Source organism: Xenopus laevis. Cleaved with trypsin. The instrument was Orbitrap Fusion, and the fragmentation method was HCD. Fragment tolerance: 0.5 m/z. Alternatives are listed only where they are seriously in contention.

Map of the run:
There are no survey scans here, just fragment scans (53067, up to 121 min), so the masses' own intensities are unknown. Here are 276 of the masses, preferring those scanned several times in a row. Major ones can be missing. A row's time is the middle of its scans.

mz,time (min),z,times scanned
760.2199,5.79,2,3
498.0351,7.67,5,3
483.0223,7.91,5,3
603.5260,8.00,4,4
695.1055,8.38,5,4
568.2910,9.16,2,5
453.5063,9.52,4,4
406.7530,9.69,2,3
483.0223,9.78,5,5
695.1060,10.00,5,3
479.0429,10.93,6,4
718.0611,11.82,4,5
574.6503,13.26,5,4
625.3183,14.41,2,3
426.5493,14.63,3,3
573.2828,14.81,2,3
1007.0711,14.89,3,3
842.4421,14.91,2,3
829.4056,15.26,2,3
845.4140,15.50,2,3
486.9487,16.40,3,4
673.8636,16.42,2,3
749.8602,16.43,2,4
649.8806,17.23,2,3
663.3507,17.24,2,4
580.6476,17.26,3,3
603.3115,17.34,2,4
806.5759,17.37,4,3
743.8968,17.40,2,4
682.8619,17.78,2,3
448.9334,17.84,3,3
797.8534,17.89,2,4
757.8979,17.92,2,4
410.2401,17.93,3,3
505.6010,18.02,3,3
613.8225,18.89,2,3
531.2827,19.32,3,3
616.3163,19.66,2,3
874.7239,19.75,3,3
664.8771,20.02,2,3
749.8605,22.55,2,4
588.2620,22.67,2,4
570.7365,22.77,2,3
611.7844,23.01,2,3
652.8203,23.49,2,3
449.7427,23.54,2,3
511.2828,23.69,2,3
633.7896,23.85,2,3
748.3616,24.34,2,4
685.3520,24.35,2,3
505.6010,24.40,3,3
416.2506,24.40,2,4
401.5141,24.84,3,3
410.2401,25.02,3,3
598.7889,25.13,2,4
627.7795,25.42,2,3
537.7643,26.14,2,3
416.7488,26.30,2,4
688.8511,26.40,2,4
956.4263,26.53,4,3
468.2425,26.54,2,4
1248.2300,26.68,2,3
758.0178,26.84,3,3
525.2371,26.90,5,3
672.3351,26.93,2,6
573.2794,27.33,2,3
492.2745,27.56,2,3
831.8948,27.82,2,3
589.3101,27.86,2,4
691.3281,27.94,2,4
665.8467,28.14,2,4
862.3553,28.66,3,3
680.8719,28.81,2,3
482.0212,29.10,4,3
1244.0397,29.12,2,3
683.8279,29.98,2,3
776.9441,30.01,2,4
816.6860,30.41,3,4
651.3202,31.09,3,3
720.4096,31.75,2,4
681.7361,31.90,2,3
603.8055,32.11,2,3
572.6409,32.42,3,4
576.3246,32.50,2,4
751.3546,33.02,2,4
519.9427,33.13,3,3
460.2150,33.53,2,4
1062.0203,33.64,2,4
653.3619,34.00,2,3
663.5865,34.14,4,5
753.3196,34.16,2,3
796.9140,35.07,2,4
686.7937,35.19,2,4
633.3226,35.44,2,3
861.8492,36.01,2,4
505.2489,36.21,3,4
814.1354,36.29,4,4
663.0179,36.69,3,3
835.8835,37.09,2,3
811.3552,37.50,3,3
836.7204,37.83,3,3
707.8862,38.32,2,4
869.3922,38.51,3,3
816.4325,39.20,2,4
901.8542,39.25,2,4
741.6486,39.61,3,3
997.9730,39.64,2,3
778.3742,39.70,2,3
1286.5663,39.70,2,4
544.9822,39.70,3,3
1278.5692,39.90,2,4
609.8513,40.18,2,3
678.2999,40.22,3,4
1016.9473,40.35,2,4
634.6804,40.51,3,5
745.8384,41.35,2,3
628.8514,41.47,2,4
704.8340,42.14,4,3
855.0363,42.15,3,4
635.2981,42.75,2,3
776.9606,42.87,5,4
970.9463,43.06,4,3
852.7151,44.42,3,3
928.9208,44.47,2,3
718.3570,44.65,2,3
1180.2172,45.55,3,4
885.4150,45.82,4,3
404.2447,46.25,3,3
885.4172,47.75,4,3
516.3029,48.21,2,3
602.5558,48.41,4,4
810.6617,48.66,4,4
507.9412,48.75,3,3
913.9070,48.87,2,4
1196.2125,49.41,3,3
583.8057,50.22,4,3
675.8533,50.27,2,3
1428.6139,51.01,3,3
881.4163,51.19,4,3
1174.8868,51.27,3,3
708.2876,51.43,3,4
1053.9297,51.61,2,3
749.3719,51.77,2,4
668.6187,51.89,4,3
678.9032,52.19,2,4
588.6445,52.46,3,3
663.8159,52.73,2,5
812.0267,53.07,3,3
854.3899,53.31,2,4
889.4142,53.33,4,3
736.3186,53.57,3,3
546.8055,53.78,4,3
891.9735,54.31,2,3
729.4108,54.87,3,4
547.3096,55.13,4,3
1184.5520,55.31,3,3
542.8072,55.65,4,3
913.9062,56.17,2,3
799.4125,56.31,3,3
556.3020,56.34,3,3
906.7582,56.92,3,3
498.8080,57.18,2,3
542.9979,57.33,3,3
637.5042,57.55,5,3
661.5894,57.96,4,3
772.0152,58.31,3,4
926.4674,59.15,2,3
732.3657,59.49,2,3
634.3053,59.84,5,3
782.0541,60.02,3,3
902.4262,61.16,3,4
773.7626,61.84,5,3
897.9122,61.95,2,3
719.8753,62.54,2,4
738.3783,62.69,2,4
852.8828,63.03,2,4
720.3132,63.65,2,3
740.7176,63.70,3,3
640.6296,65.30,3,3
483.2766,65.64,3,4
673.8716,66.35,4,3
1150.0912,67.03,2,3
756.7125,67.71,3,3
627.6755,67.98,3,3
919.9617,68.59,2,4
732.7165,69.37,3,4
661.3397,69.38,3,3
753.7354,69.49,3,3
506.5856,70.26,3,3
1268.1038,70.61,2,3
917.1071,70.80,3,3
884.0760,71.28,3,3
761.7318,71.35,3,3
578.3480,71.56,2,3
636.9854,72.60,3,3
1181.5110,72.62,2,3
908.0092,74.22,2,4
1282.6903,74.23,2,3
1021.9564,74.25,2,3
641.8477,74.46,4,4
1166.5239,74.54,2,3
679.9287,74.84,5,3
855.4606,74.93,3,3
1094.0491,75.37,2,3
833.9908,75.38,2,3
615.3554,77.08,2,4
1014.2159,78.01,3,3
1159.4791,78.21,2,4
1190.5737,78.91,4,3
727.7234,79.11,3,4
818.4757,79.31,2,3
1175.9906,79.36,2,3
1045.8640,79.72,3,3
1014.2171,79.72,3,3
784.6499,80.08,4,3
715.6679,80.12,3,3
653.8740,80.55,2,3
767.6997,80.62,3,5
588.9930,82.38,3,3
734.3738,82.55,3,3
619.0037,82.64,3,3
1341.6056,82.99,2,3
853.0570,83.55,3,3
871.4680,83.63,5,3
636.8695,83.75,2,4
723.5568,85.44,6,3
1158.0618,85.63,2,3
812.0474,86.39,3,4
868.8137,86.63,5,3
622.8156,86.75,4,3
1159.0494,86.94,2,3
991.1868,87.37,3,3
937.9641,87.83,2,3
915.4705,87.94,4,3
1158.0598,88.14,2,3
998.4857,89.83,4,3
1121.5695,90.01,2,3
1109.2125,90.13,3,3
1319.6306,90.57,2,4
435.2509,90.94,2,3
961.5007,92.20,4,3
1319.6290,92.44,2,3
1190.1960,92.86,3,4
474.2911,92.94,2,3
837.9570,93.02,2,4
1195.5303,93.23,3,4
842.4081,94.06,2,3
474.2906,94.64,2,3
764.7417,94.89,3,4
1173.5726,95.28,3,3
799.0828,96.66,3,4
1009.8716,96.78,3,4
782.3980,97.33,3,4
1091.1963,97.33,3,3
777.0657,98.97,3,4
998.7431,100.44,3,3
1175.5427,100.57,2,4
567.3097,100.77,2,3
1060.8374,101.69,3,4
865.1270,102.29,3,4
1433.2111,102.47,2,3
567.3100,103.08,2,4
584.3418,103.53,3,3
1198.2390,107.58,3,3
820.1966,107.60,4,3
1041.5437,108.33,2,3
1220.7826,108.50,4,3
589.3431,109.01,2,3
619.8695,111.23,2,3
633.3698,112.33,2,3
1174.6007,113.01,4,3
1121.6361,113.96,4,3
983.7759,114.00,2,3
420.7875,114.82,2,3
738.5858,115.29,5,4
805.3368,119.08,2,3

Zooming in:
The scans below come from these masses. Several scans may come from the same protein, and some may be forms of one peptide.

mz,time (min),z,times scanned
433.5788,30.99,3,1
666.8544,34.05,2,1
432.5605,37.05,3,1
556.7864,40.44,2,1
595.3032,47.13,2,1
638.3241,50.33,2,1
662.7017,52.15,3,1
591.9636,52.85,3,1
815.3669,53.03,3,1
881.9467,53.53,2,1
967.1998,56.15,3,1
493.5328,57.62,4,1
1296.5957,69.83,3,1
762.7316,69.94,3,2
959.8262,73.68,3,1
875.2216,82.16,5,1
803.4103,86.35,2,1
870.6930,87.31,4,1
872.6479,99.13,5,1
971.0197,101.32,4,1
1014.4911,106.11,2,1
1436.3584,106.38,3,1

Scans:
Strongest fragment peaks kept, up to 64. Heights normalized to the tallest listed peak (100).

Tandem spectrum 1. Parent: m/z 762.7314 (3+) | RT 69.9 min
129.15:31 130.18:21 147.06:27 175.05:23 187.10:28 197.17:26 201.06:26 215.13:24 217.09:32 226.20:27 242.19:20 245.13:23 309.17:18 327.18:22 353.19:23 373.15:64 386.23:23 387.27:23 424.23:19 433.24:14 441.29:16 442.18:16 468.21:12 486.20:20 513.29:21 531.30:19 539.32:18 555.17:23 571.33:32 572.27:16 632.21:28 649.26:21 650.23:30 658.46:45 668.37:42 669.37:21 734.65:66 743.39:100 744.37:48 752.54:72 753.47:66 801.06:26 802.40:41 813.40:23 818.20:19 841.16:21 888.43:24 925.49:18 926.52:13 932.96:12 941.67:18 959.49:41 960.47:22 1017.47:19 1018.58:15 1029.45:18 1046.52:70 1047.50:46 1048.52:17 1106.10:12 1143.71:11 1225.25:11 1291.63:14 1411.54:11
Annotation: {"147.06": "y1 +K", "531.30": "y4 +QQQ", "632.21": "y5 +T", "888.43": "y7 +QQ", "959.49": "y8 +A", "1046.52": "y9 +S", "743.39": "y13^2", "801.06": "y14^2 +D", "245.13": "b2 +ML", "373.15": "b3 +Q", "187.10": "b3^2", "486.20": "b4 +L", "129.15": "y1-18", "386.23": "y3-17", "513.29": "y4-18", "1029.45": "y9-17", "571.33": "y10-18^2", "468.21": "b4-18", "668.37": "b6-18", "217.09": "a2", "555.17": "b5-18 or b10-18^2", "960.47": "y8 M+1", "1047.50": "y9 M+1"}
Call: MLQLSLDPQTISAQQTQQQK, 0.99

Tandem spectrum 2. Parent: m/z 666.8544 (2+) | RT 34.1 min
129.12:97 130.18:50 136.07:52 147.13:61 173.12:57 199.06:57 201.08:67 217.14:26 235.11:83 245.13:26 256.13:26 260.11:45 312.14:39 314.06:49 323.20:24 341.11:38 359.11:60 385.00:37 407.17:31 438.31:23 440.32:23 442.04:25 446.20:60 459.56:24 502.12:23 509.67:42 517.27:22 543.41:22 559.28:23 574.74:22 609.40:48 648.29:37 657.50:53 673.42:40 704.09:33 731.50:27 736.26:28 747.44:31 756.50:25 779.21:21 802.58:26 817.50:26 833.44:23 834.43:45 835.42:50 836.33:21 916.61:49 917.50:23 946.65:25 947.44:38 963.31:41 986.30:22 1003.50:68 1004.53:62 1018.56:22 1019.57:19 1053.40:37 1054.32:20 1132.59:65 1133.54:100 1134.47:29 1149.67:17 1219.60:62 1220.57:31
Annotation: {"147.13": "y1 +K", "260.11": "y2 +L", "359.11": "y3 +V", "446.20": "y4 +S", "559.28": "y5 +I", "673.42": "y6 +N", "802.58": "y7 +E", "916.61": "y8 +N", "1003.50": "y9 +S", "1132.59": "y10 +E", "1219.60": "y11 +S", "201.08": "b2 +LS", "129.12": "y1-18", "312.14": "b3-18", "173.12": "a2", "657.50": "p-18^2", "917.50": "y8 M+1", "1220.57": "y11 M+1"}
Call: LSESNENISVLK, 0.99

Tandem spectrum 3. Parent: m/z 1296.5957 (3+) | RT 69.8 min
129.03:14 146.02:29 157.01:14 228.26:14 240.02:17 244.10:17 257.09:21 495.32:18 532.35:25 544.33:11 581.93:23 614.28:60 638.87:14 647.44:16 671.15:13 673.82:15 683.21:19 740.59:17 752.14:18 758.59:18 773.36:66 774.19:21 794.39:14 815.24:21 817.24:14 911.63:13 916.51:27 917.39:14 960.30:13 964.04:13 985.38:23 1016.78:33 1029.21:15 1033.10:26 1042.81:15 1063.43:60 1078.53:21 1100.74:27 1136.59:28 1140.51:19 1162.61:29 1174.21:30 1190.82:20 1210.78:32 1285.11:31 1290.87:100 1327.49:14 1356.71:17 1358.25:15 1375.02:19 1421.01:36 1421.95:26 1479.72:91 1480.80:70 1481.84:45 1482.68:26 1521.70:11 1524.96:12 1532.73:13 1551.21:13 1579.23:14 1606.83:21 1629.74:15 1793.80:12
Annotation: {"614.28": "y5", "815.24": "y7 +NS", "916.51": "y8 +T", "1063.43": "y9 +F", "532.35": "y9^2", "1162.61": "y10 +V", "581.93": "y10^2", "673.82": "y12^2 +AL", "1532.73": "y14 +GE", "1793.80": "y16 +NF", "1421.01": "y25^2", "1521.70": "y27^2 +TV", "1629.74": "y29^2 +TD", "257.09": "b2 +QQ", "157.01": "y1-18", "683.21": "y6-18", "240.02": "b2-17", "244.10": "y2-18 or y4^2", "1290.87": "p-18^3", "917.39": "y8 M+1"}
Call: QQSGTETDTVTFEASQQQQNFGEALVFTNSQHSSR, 0.90

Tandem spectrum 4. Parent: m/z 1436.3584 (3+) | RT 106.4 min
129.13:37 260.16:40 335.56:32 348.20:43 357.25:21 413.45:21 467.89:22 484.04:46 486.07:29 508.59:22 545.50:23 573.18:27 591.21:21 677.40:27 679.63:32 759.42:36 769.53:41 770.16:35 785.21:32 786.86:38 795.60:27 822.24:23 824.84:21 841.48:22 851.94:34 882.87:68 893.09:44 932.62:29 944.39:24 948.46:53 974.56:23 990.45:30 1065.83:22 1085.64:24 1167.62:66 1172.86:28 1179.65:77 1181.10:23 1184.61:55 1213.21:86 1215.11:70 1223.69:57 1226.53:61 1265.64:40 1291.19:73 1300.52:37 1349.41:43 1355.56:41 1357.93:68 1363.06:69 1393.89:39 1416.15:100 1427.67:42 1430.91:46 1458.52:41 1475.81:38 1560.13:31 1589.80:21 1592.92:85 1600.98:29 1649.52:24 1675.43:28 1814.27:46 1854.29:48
Annotation: {"260.16": "y2 +LK", "769.53": "y7", "851.94": "y15^2", "1215.11": "y22^2", "1349.41": "y25^2 +GPD", "1393.89": "y38^3", "591.21": "b5", "1226.53": "b10", "882.87": "b16^2", "1181.10": "b22^2", "129.13": "y1-18", "1172.86": "b22-17^2", "573.18": "y5 or b5-18"}
Call: KSDLFQ[Deamidated]DDLYPDTAGPDAPIEAEDWFDGKNADPVLISLK, 0.65; or KSDLFQDDLYPDTAGPDAPIEAEDWFDGKN[Deamidated]ADPVLISLK, 0.05; or anything else, 0.30

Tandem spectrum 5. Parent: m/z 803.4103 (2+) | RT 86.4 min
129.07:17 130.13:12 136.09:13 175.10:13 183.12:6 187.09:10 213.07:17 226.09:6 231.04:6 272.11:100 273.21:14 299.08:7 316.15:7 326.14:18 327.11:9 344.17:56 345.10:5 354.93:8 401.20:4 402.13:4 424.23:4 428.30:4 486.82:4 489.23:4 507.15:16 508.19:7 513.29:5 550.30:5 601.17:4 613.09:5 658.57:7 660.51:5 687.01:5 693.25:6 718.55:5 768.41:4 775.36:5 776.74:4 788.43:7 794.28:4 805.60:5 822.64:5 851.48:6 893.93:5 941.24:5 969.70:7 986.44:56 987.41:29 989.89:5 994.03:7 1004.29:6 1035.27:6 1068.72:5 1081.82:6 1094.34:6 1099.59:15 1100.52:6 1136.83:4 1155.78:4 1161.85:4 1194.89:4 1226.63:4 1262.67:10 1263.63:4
Annotation: {"175.10": "y1 +R", "272.11": "y2 +P", "775.36": "y7", "986.44": "y9 +PN", "1099.59": "y10 +L", "550.30": "y10^2", "1262.67": "y11 +Y", "231.04": "b2 +[Acetyl]-ST", "344.17": "b3 +L", "507.15": "b4 +Y", "213.07": "b2-18", "326.14": "b3-18", "489.23": "b4-18", "316.15": "a3", "136.09": "imm Y", "508.19": "b4 M+1", "987.41": "y9 M+1", "1100.52": "y10 M+1", "1263.63": "y11 M+1"}
Call: [Acetyl]-STLYLPNSTSLDPR, 0.99

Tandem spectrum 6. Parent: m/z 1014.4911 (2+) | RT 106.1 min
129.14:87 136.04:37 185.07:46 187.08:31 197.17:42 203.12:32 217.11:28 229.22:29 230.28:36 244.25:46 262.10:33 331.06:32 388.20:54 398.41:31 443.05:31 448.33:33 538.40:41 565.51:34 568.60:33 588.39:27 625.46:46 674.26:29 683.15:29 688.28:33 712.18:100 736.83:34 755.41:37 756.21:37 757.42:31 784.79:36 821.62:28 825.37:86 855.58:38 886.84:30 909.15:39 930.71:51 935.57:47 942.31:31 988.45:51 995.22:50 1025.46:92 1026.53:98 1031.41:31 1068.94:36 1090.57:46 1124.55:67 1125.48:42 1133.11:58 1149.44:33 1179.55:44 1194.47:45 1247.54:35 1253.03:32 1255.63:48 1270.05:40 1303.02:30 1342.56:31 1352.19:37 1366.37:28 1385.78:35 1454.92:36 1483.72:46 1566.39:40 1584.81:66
Annotation: {"262.10": "y2 +SR", "538.40": "y4 +FE", "625.46": "y5 +S", "712.18": "y6 +S", "825.37": "y7 +L", "1025.46": "y9 +SI", "1124.55": "y10 +V", "1255.63": "y11 +M", "1483.72": "y13 +NN", "1584.81": "y14 +T", "203.12": "b2 +SD", "331.06": "b3 +Q", "1090.57": "b10", "185.07": "b2-18", "755.41": "b7-18", "1125.48": "y10 M+1"}
Call: SDQLTNNMVSILSSFESR, 0.99

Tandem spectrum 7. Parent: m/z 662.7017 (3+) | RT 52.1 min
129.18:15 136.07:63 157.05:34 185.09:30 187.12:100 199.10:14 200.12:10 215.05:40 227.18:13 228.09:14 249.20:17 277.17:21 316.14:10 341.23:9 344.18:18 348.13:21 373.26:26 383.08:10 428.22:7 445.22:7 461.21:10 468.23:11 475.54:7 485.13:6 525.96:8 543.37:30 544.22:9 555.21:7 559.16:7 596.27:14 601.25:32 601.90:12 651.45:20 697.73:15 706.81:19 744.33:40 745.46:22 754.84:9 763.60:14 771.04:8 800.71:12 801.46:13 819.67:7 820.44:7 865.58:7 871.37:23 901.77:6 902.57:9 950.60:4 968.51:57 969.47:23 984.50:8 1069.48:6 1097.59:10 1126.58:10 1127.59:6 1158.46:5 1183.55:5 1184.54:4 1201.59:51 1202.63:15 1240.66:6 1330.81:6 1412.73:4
Annotation: {"373.26": "y3 +PEK", "187.12": "y3^2", "871.37": "y7", "968.51": "y8 +P", "1069.48": "y9 +T", "1126.58": "y10 +G", "1240.66": "y11 +N", "1412.73": "y13 +AT", "706.81": "y13^2", "763.60": "y14^2 +I", "901.77": "y16^2 +YL", "601.25": "y16^3", "185.09": "b2 +AL", "348.13": "b3 +Y", "461.21": "b4 +L", "950.60": "y8-18", "1097.59": "b11-18", "157.05": "a2", "754.84": "y14-17^2 or y14-18^2", "136.07": "imm Y", "969.47": "y8 M+1", "1127.59": "y10 M+1"}
Call: ALYLIATNGTPELQKPEK, 0.99

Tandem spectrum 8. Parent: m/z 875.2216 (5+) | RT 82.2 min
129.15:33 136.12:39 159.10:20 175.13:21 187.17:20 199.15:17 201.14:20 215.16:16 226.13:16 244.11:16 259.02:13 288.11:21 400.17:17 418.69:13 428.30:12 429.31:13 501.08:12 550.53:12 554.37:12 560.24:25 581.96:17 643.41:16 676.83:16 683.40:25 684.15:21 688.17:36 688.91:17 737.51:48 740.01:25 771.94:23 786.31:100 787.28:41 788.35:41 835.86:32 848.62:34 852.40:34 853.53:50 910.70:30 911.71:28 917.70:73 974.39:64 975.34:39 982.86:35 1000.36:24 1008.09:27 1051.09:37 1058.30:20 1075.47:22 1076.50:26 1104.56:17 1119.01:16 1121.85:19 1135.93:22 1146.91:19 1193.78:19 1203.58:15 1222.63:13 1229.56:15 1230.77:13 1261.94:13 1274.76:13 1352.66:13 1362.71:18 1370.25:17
Annotation: {"175.13": "y1 +R", "560.24": "y4 +QWA", "786.31": "y6 +PE", "974.39": "y8 +GM", "1075.47": "y9 +T", "1222.63": "y10 +F", "244.11": "b2 +KD", "501.08": "b4 +KE", "226.13": "b2-18", "159.10": "imm W", "787.28": "y6 M+1", "975.34": "y8 M+1"}
Call: KDKERPEISPPSDFEHTIHVGFDSITGEFTGMPEQWAR at M+1, 0.90

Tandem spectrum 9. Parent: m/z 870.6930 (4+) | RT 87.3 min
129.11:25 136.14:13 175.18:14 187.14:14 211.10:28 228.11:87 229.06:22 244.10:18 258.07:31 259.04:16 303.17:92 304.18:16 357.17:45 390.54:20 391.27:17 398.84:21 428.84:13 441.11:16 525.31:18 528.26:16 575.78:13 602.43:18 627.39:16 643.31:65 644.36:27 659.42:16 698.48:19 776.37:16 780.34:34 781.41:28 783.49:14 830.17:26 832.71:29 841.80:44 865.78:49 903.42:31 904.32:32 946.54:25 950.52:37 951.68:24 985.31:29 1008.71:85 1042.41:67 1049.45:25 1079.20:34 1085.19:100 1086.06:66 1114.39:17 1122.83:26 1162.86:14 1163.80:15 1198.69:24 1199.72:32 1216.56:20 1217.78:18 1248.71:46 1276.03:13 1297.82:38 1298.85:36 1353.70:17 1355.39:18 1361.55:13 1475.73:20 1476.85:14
Annotation: {"175.18": "y1 +R", "303.17": "y2 +Q", "643.31": "y5 +PQD", "780.34": "y6 +H", "950.52": "y8 +AV", "1049.45": "y9 +V", "525.31": "y9^2", "1198.69": "y22^2", "832.71": "y23^3 +V", "1297.82": "y24^2 +V", "865.78": "y24^3", "903.42": "y25^3 +I", "1085.19": "y30^3", "228.11": "b2 +VQ", "357.17": "b3 +E", "258.07": "b5^2 +TG", "1216.56": "b23^2", "528.26": "y4-18", "211.10": "b2-17", "441.11": "b4-17", "946.54": "b27^3 or y26^3", "951.68": "y8 M+1"}
Call: VQETGEEIVVATTRVETMLGDTAVAVHPQDQR, 0.90

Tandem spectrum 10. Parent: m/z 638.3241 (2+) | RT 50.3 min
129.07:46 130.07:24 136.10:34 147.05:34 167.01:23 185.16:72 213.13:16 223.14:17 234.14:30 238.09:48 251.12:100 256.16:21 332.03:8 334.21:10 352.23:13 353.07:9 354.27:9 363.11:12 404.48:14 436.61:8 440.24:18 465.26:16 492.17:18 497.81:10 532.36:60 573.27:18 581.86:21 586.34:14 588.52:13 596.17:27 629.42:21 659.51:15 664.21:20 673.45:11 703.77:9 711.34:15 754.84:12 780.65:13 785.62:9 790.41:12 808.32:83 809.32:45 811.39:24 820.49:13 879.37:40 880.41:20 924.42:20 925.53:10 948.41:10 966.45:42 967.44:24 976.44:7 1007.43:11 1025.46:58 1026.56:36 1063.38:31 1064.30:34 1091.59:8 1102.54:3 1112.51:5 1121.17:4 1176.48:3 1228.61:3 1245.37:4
Annotation: {"147.05": "y1 +K", "465.26": "y4 +GNF", "596.17": "y5 +M", "711.34": "y6 +D", "808.32": "y7 +P", "879.37": "y8 +A", "966.45": "y9 +S", "1063.38": "y10 +P", "532.36": "y10^2", "1176.48": "y11 +L", "213.13": "b2 +VL", "811.39": "b8", "129.07": "y1-18", "948.41": "y9-18", "1112.51": "b11-17", "185.16": "a2", "440.24": "a5 or y8^2", "629.42": "p-18^2", "809.32": "y7 M+1", "880.41": "y8 M+1", "967.44": "y9 M+1"}
Call: VLPSAPDMGNFK, 0.99

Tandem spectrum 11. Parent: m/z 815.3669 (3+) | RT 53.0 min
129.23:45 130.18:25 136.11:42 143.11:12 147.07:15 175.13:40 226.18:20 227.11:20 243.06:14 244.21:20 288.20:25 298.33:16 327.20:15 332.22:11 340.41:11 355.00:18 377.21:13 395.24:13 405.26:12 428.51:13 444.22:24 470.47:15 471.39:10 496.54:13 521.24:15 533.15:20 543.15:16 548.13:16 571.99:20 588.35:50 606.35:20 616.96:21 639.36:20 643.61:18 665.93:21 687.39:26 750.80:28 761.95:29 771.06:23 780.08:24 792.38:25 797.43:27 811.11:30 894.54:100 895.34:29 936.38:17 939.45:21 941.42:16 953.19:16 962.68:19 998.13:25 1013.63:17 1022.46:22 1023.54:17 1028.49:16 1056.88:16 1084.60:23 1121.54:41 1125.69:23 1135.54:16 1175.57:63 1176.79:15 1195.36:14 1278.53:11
Annotation: {"175.13": "y1 +R", "288.20": "y2 +L", "340.41": "y5^2 +MME", "792.38": "y6 +I", "1022.46": "y8 +DD", "1121.54": "y9 +V", "797.43": "y13^2", "894.54": "y15^2 +PP", "1056.88": "y18^2 +TSH", "332.22": "b3 +MAE", "1135.54": "b20^2", "1023.54": "y8 M+1"}
Call: MAETSHPPNDDKVDDIMMELR, 0.99

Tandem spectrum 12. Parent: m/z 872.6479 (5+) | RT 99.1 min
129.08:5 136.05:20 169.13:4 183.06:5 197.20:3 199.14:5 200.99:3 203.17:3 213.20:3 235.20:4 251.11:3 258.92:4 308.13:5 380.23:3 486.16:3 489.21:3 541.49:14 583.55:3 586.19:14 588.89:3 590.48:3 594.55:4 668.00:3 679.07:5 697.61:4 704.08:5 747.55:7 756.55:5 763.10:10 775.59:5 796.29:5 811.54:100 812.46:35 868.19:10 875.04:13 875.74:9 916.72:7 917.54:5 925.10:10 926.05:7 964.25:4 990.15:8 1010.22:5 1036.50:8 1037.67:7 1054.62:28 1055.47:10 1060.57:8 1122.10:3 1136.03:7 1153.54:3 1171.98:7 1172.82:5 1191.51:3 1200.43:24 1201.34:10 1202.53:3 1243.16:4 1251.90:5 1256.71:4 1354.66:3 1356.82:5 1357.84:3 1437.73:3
Annotation: {"586.19": "y5", "1060.57": "y9", "1356.82": "y12 +PAK", "679.07": "y12^2", "763.10": "y14^2 +PA", "811.54": "y15^2 +P", "868.19": "y16^2 +I", "251.11": "b2 +LH", "380.23": "b3 +E", "1054.62": "b8", "875.04": "b14^2", "990.15": "b16^2 +TE", "1200.43": "b20^2", "1256.71": "b21^2 +L", "129.08": "y1-18", "1036.50": "b8-18 or y20-18^2", "136.05": "imm Y", "1055.47": "b8 M+1", "1357.84": "y12 M+1"}
Call: LHEDFIWLHDSLIETEEYAGLIIPPAPAKPDFDGPREK, 0.99

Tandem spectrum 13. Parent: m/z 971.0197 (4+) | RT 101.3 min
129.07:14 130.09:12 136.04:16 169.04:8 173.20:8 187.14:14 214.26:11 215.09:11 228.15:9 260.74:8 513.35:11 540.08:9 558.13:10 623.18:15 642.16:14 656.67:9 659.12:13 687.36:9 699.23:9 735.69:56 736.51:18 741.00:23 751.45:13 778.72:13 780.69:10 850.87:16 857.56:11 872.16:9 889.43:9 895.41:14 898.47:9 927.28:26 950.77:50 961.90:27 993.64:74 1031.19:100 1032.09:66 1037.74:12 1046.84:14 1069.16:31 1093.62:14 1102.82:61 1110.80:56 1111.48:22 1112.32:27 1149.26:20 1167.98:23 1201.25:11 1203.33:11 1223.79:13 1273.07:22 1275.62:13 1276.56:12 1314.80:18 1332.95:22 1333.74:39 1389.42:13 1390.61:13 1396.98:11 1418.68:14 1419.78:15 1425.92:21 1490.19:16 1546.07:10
Annotation: {"735.69": "y12^2", "1110.80": "y19^2", "741.00": "y19^3", "778.72": "y20^3 +L", "1223.79": "y21^2 +I", "1275.62": "y22^2 +C", "850.87": "y22^3", "1332.95": "y23^2 +D", "1389.42": "y24^2 +L", "993.64": "y26^3 +EA", "1546.07": "y27^2 +L", "1031.19": "y27^3", "1203.33": "y33^3", "187.14": "b2 +EG", "129.07": "y1-18", "169.04": "b2-18", "558.13": "b7-18", "136.04": "imm Y"}
Call: EGSGSGTTLLEALDCILPPSRPTDKPLRLPLQDVYK at M+1, 0.90

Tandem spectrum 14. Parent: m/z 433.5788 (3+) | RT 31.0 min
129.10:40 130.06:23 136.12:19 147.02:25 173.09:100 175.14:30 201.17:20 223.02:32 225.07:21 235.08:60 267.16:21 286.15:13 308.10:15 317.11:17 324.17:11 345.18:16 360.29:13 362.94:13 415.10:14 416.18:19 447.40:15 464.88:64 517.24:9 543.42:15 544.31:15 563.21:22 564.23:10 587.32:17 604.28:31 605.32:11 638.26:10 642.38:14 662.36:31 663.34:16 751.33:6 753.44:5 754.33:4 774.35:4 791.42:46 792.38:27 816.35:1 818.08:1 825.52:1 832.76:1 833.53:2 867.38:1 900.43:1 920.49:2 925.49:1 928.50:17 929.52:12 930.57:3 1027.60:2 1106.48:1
Annotation: {"175.14": "y1 +R", "416.18": "y3 +LQ", "563.21": "y4 +F", "662.36": "y5 +V", "791.42": "y6 +E", "928.50": "y7 +H", "464.88": "y7^2", "1027.60": "y8 +V", "201.17": "b2 +TV", "286.15": "y2-17", "774.35": "y6-17", "173.09": "a2", "564.23": "y4 M+1", "663.34": "y5 M+1", "792.38": "y6 M+1", "929.52": "y7 M+1"}
Call: TVAVHEVFLQR, 0.99

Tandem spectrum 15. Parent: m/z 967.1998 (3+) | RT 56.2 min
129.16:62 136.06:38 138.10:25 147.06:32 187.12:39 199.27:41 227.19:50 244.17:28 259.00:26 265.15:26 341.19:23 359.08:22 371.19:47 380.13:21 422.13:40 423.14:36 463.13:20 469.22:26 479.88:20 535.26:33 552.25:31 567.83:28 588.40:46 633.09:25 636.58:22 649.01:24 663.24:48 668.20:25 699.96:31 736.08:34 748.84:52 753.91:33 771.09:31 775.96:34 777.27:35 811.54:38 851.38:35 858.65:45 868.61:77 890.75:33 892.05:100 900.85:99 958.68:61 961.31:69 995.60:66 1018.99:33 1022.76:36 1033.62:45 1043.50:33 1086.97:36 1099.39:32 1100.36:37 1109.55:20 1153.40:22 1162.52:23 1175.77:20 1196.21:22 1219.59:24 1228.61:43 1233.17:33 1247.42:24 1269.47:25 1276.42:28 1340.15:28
Annotation: {"244.17": "y4^2", "1175.77": "y10", "588.40": "y10^2", "900.85": "y16^2", "958.68": "y17^2 +D", "1022.76": "y18^2 +K", "1086.97": "y19^2 +Q", "227.19": "b2 +LI", "469.22": "b4 +LE", "1099.39": "b9", "1109.55": "b19^2", "199.27": "a2", "961.31": "p-18^3"}
Call: LILEQMQKDPQALSEHLKNPVIAQR, 0.99

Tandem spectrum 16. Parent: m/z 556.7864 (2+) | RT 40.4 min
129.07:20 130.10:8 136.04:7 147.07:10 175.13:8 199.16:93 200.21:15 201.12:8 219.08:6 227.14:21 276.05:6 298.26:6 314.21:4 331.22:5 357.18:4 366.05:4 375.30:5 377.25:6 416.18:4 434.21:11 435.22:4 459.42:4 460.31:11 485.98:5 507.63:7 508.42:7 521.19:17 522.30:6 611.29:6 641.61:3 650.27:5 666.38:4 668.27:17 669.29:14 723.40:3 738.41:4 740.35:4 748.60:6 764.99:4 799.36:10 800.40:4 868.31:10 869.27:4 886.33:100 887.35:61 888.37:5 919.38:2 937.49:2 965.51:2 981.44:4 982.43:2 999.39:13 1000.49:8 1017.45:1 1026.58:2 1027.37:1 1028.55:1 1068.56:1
Annotation: {"147.07": "y1 +K", "276.05": "y2 +E", "377.25": "y3 +T", "434.21": "y4 +G", "521.19": "y5 +S", "668.27": "y6 +F", "799.36": "y7 +M", "886.33": "y8 +S", "999.39": "y9 +I", "227.14": "b2 +II", "314.21": "b3 +S", "129.07": "y1-18", "416.18": "y4-18", "650.27": "y6-18", "868.31": "y8-18", "981.44": "y9-18", "199.16": "a2", "435.22": "y4 M+1", "522.30": "y5 M+1", "800.40": "y7 M+1", "887.35": "y8 M+1", "1000.49": "y9 M+1"}
Call: IISMFSGTEK, 0.99

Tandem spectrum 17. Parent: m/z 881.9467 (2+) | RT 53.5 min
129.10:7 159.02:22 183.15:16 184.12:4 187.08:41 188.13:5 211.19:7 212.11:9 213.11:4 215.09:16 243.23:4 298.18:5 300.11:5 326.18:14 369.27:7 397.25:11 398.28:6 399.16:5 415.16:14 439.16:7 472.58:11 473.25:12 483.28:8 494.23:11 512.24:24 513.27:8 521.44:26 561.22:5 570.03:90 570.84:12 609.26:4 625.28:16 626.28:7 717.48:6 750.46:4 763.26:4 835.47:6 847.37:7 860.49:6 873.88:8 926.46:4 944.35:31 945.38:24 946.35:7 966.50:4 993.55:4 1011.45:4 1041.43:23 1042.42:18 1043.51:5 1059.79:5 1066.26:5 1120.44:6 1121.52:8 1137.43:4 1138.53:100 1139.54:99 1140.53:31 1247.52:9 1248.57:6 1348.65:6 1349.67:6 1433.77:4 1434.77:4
Annotation: {"750.46": "y8", "847.37": "y9 +P", "944.35": "y10 +P", "472.58": "y10^2", "1041.43": "y11 +P", "521.44": "y11^2", "1138.53": "y12 +P", "570.03": "y12^2", "1348.65": "y14 +PI", "187.08": "b2 +SV", "300.11": "b3 +I", "415.16": "b4 +D", "512.24": "b5 +P", "625.28": "b6 +I", "129.10": "y1-18", "561.22": "y6-17", "926.46": "y10-18", "1120.44": "y12-18", "1121.52": "y12-17", "397.25": "b4-18", "494.23": "b5-18", "159.02": "a2", "873.88": "p-17^2", "513.27": "b5 M+1", "945.38": "y10 M+1", "1042.42": "y11 M+1", "1349.67": "y14 M+1"}
Call: SVIDPIPPPPGDSDSAAK, 0.99

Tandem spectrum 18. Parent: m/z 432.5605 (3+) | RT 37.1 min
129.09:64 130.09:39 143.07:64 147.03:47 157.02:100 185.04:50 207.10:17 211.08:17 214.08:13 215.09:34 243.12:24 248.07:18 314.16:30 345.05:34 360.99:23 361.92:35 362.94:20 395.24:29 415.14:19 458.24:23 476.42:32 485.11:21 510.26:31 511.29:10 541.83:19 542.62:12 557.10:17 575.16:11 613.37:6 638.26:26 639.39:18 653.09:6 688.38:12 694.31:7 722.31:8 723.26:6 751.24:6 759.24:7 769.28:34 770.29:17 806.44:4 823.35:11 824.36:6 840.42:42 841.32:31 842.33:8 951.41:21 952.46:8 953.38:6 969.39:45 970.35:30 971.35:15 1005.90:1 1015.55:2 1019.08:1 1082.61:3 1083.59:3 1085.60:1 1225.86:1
Annotation: {"147.03": "y1 +K", "248.07": "y2 +T", "395.24": "y3 +F", "510.26": "y4 +D", "638.26": "y5 +K", "769.28": "y6 +M", "840.42": "y7 +A", "969.39": "y8 +E", "485.11": "y8^2", "1082.61": "y9 +L", "541.83": "y9^2", "361.92": "y9^3", "143.07": "b2 +AA", "214.08": "b3 +A", "575.16": "b11^2", "129.09": "y1-18", "751.24": "y6-18", "823.35": "y7-17", "951.41": "y8-18", "511.29": "y4 M+1", "770.29": "y6 M+1", "824.36": "y7-17 M+1", "952.46": "y8-18 M+1", "970.35": "y8 M+1"}
Call: AAALEAMKDFTK, 0.99

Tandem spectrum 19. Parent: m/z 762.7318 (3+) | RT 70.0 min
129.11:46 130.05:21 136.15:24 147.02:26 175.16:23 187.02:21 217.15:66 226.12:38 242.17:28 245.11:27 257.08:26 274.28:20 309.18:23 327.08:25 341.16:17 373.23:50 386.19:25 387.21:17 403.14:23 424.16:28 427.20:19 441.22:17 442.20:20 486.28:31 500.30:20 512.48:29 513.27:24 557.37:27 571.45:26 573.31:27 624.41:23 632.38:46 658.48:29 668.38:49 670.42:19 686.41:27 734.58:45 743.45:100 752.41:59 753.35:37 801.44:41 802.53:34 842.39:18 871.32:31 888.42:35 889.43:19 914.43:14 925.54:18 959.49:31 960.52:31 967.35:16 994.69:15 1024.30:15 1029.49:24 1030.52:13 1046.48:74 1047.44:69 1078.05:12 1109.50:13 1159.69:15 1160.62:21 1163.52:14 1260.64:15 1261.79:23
The same precursor as scan 1 and at about the same time. The peaks in common include that scan's b3, b4, y1, y5, y7, y8, y9 and y13^2.
Annotation: {"147.02": "y1 +K", "403.14": "y3 +QQ", "632.38": "y5 +TQ", "888.42": "y7 +QQ", "959.49": "y8 +A", "1046.48": "y9 +S", "1159.69": "y10 +I", "1260.64": "y11 +T", "743.45": "y13^2 +PQ", "1078.05": "y19^2", "245.11": "b2 +ML", "373.23": "b3 +Q", "486.28": "b4 +L", "573.31": "b5 +S", "686.41": "b6 +L", "801.44": "b7 +D", "129.11": "y1-18", "386.19": "y3-17", "1029.49": "y9-17", "571.45": "y10-18^2", "668.38": "b6-18", "217.15": "a2", "889.43": "y7 M+1", "1030.52": "y9-17 M+1"}
Call: MLQLSLDPQTISAQQTQQQK, 0.99

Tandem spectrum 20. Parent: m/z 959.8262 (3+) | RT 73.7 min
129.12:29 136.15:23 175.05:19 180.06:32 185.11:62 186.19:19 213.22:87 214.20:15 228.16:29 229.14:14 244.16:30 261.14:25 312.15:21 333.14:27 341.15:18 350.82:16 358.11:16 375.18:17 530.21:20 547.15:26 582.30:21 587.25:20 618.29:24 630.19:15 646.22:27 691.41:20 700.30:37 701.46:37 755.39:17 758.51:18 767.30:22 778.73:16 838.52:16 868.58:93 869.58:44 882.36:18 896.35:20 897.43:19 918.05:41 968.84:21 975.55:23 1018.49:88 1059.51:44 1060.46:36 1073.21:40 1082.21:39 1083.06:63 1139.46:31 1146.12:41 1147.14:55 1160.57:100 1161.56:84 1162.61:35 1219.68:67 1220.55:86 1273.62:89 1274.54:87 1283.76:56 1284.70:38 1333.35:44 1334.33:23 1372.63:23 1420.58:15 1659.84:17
Annotation: {"175.05": "y1 +R", "700.30": "y6", "350.82": "y6^2", "755.39": "y13^2", "547.15": "y14^3 +E", "868.58": "y15^2 +P", "918.05": "y16^2 +V", "1018.49": "y18^2 +SL", "1082.21": "y19^2 +Q", "1146.12": "y20^2 +Q", "1219.68": "y21^2 +F", "1283.76": "y22^2 +Q", "1333.35": "y23^2 +V", "213.22": "b2 +VI", "312.15": "b3 +V", "587.25": "b5 +QF", "185.11": "a2"}
Call: VIVQFQQSLVPEEWGPPQDGQSRPR, 0.99

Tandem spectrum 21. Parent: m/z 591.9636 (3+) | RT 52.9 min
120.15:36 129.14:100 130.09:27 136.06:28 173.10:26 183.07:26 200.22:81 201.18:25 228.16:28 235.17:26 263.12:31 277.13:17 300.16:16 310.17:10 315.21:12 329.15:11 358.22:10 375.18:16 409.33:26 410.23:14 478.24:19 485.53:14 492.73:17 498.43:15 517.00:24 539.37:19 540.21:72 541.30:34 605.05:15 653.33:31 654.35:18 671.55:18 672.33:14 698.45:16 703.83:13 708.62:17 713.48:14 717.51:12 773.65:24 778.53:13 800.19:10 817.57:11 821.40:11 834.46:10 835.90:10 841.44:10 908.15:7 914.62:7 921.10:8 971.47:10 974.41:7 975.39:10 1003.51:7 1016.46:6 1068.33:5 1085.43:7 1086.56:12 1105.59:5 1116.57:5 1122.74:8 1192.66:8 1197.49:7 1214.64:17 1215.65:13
Annotation: {"409.33": "y3 +YAR", "540.21": "y4 +M", "653.33": "y5 +I", "914.62": "y7 +NF", "971.47": "y8 +G", "1085.43": "y9 +N", "1214.64": "y10 +E", "228.16": "b2 +NL", "974.41": "b9", "1197.49": "y10-17", "200.22": "a2", "800.19": "y6 or b14^2", "120.15": "imm F", "136.06": "imm Y", "541.30": "y4 M+1", "1215.65": "y10 M+1"}
Call: NLGFKENGNFIMYAR, 0.99

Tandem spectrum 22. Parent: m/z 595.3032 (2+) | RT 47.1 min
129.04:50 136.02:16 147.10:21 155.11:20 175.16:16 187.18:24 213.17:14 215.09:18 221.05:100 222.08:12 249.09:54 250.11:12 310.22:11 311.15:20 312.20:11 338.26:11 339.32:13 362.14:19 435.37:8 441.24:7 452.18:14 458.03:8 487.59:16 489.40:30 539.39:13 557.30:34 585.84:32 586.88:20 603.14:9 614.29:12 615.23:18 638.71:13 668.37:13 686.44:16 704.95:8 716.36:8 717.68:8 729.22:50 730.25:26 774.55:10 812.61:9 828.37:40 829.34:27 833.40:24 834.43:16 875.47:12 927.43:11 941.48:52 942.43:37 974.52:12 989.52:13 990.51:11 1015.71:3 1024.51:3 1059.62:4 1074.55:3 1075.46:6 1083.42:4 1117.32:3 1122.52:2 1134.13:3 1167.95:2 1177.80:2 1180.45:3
Annotation: {"175.16": "y1 +R", "452.18": "y3 +YN", "615.23": "y4 +Y", "729.22": "y5 +N", "828.37": "y6 +V", "941.48": "y7 +L", "249.09": "b2 +TF", "362.14": "b3 +L", "557.30": "b5-18", "221.05": "a2", "585.84": "p-18^2", "136.02": "imm Y", "730.25": "y5 M+1", "829.34": "y6 M+1", "942.43": "y7 M+1"}
Call: TFLVNYYNR, 0.99

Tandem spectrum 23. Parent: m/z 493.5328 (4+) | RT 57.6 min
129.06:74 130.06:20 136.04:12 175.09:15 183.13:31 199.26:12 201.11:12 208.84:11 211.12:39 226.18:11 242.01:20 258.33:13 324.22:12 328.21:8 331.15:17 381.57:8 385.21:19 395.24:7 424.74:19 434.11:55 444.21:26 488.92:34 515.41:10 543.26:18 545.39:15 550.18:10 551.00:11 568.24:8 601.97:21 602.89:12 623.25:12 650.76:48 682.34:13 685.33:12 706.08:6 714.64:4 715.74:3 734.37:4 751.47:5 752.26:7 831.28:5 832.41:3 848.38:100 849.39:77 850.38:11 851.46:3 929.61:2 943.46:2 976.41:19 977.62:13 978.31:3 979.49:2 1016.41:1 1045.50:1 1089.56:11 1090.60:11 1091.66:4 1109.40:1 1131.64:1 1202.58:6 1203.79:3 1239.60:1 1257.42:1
Annotation: {"175.09": "y1 +R", "623.25": "y4 +WYV", "848.38": "y6 +PQ", "424.74": "y6^2", "976.41": "y7 +K", "1089.56": "y8 +L", "545.39": "y8^2", "650.76": "y10^2 +PL", "434.11": "y10^3", "331.15": "b3 +SKD", "444.21": "b4 +I", "543.26": "b5 +V", "385.21": "b7^2 +EP", "734.37": "y5-17", "831.28": "y6-17", "706.08": "y11-18^2", "752.26": "b7-17", "601.97": "y9^2 or b11-18^2", "136.04": "imm Y", "832.41": "y6-17 M+1"}
Call: SKDIVEPLLKPQWYVR, 0.99

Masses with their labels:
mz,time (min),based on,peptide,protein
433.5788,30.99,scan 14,TVAVHEVFLQR,snx5.S
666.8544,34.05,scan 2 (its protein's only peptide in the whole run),LSESNENISVLK,mad1l1.L (rests on one peptide)
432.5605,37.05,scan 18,AAALEAMKDFTK,stip1
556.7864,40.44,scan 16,IISMFSGTEK,pak2.L
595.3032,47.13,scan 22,TFLVNYYNR,snx5.S
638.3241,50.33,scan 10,VLPSAPDMGNFK,ADP-ribosylation factor GTPase-activating protein 3 (A0A974HQB7)
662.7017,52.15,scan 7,ALYLIATNGTPELQKPEK,pak2.L
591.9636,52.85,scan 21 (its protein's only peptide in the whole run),NLGFKENGNFIMYAR,adam10 (rests on one peptide)
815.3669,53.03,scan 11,MAETSHPPNDDKVDDIMMELR,coro1c.S
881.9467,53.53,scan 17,SVIDPIPPPPGDSDSAAK,pak2.L
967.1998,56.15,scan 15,LILEQMQKDPQALSEHLKNPVIAQR,a variant or close relative of stip1
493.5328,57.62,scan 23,SKDIVEPLLKPQWYVR,vars1.S
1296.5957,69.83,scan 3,QQSGTETDTVTFEASQQQQNFGEALVFTNSQHSSR,UBA domain-containing protein (A0A974BQT3)
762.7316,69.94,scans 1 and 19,MLQLSLDPQTISAQQTQQQK,UBA domain-containing protein (A0A974BQT3)
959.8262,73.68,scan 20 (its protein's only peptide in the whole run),VIVQFQQSLVPEEWGPPQDGQSRPR,sec23ip.L (rests on one peptide)
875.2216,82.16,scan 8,KDKERPEISPPSDFEHTIHVGFDSITGEFTGMPEQWAR at M+1,pak2.L
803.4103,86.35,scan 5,[Acetyl]-STLYLPNSTSLDPR,a variant or close relative of vars1.S
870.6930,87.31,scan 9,VQETGEEIVVATTRVETMLGDTAVAVHPQDQR,vars1.S
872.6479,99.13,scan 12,LHEDFIWLHDSLIETEEYAGLIIPPAPAKPDFDGPREK,snx5.S
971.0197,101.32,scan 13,EGSGSGTTLLEALDCILPPSRPTDKPLRLPLQDVYK at M+1,eef1as
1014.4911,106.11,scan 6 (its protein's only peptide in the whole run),SDQLTNNMVSILSSFESR,exoc7.L (rests on one peptide)
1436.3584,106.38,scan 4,KSDLFQ[Deamidated]DDLYPDTAGPDAPIEAEDWFDGKNADPVLISLK (uncertain),"coro1c.S, if the peptide is right"

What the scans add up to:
- Scans 1, 3 and 19: 2 peptides of UBA domain-containing protein (XELAEV_18000138mg, A0A974BQT3). These scans cover residues 353-387 and 528-547 of its 1184 residues.
- Scans 5, 9 and 23: 3 peptides of Valine--tRNA ligase (vars1.S, Q5U5C2) or of its close relatives.
- Scans 7, 8, 16 and 17: 4 peptides of non-specific serine/threonine protein kinase (pak2.L, A0A1L8GBH3). These scans cover residues 47-56, 61-98, 193-210 and 445-462 of its 518 residues.
- Scans 12, 14 and 22: 3 peptides of Sorting nexin (snx5.S, A0A1L8G1U3). These scans cover residues 82-119, 153-163 and 228-236 of its 418 residues.
- Scans 15 and 18: 2 peptides of Stress-induced-phosphoprotein 1 (stip1, Q7ZWU1) or of its close relatives.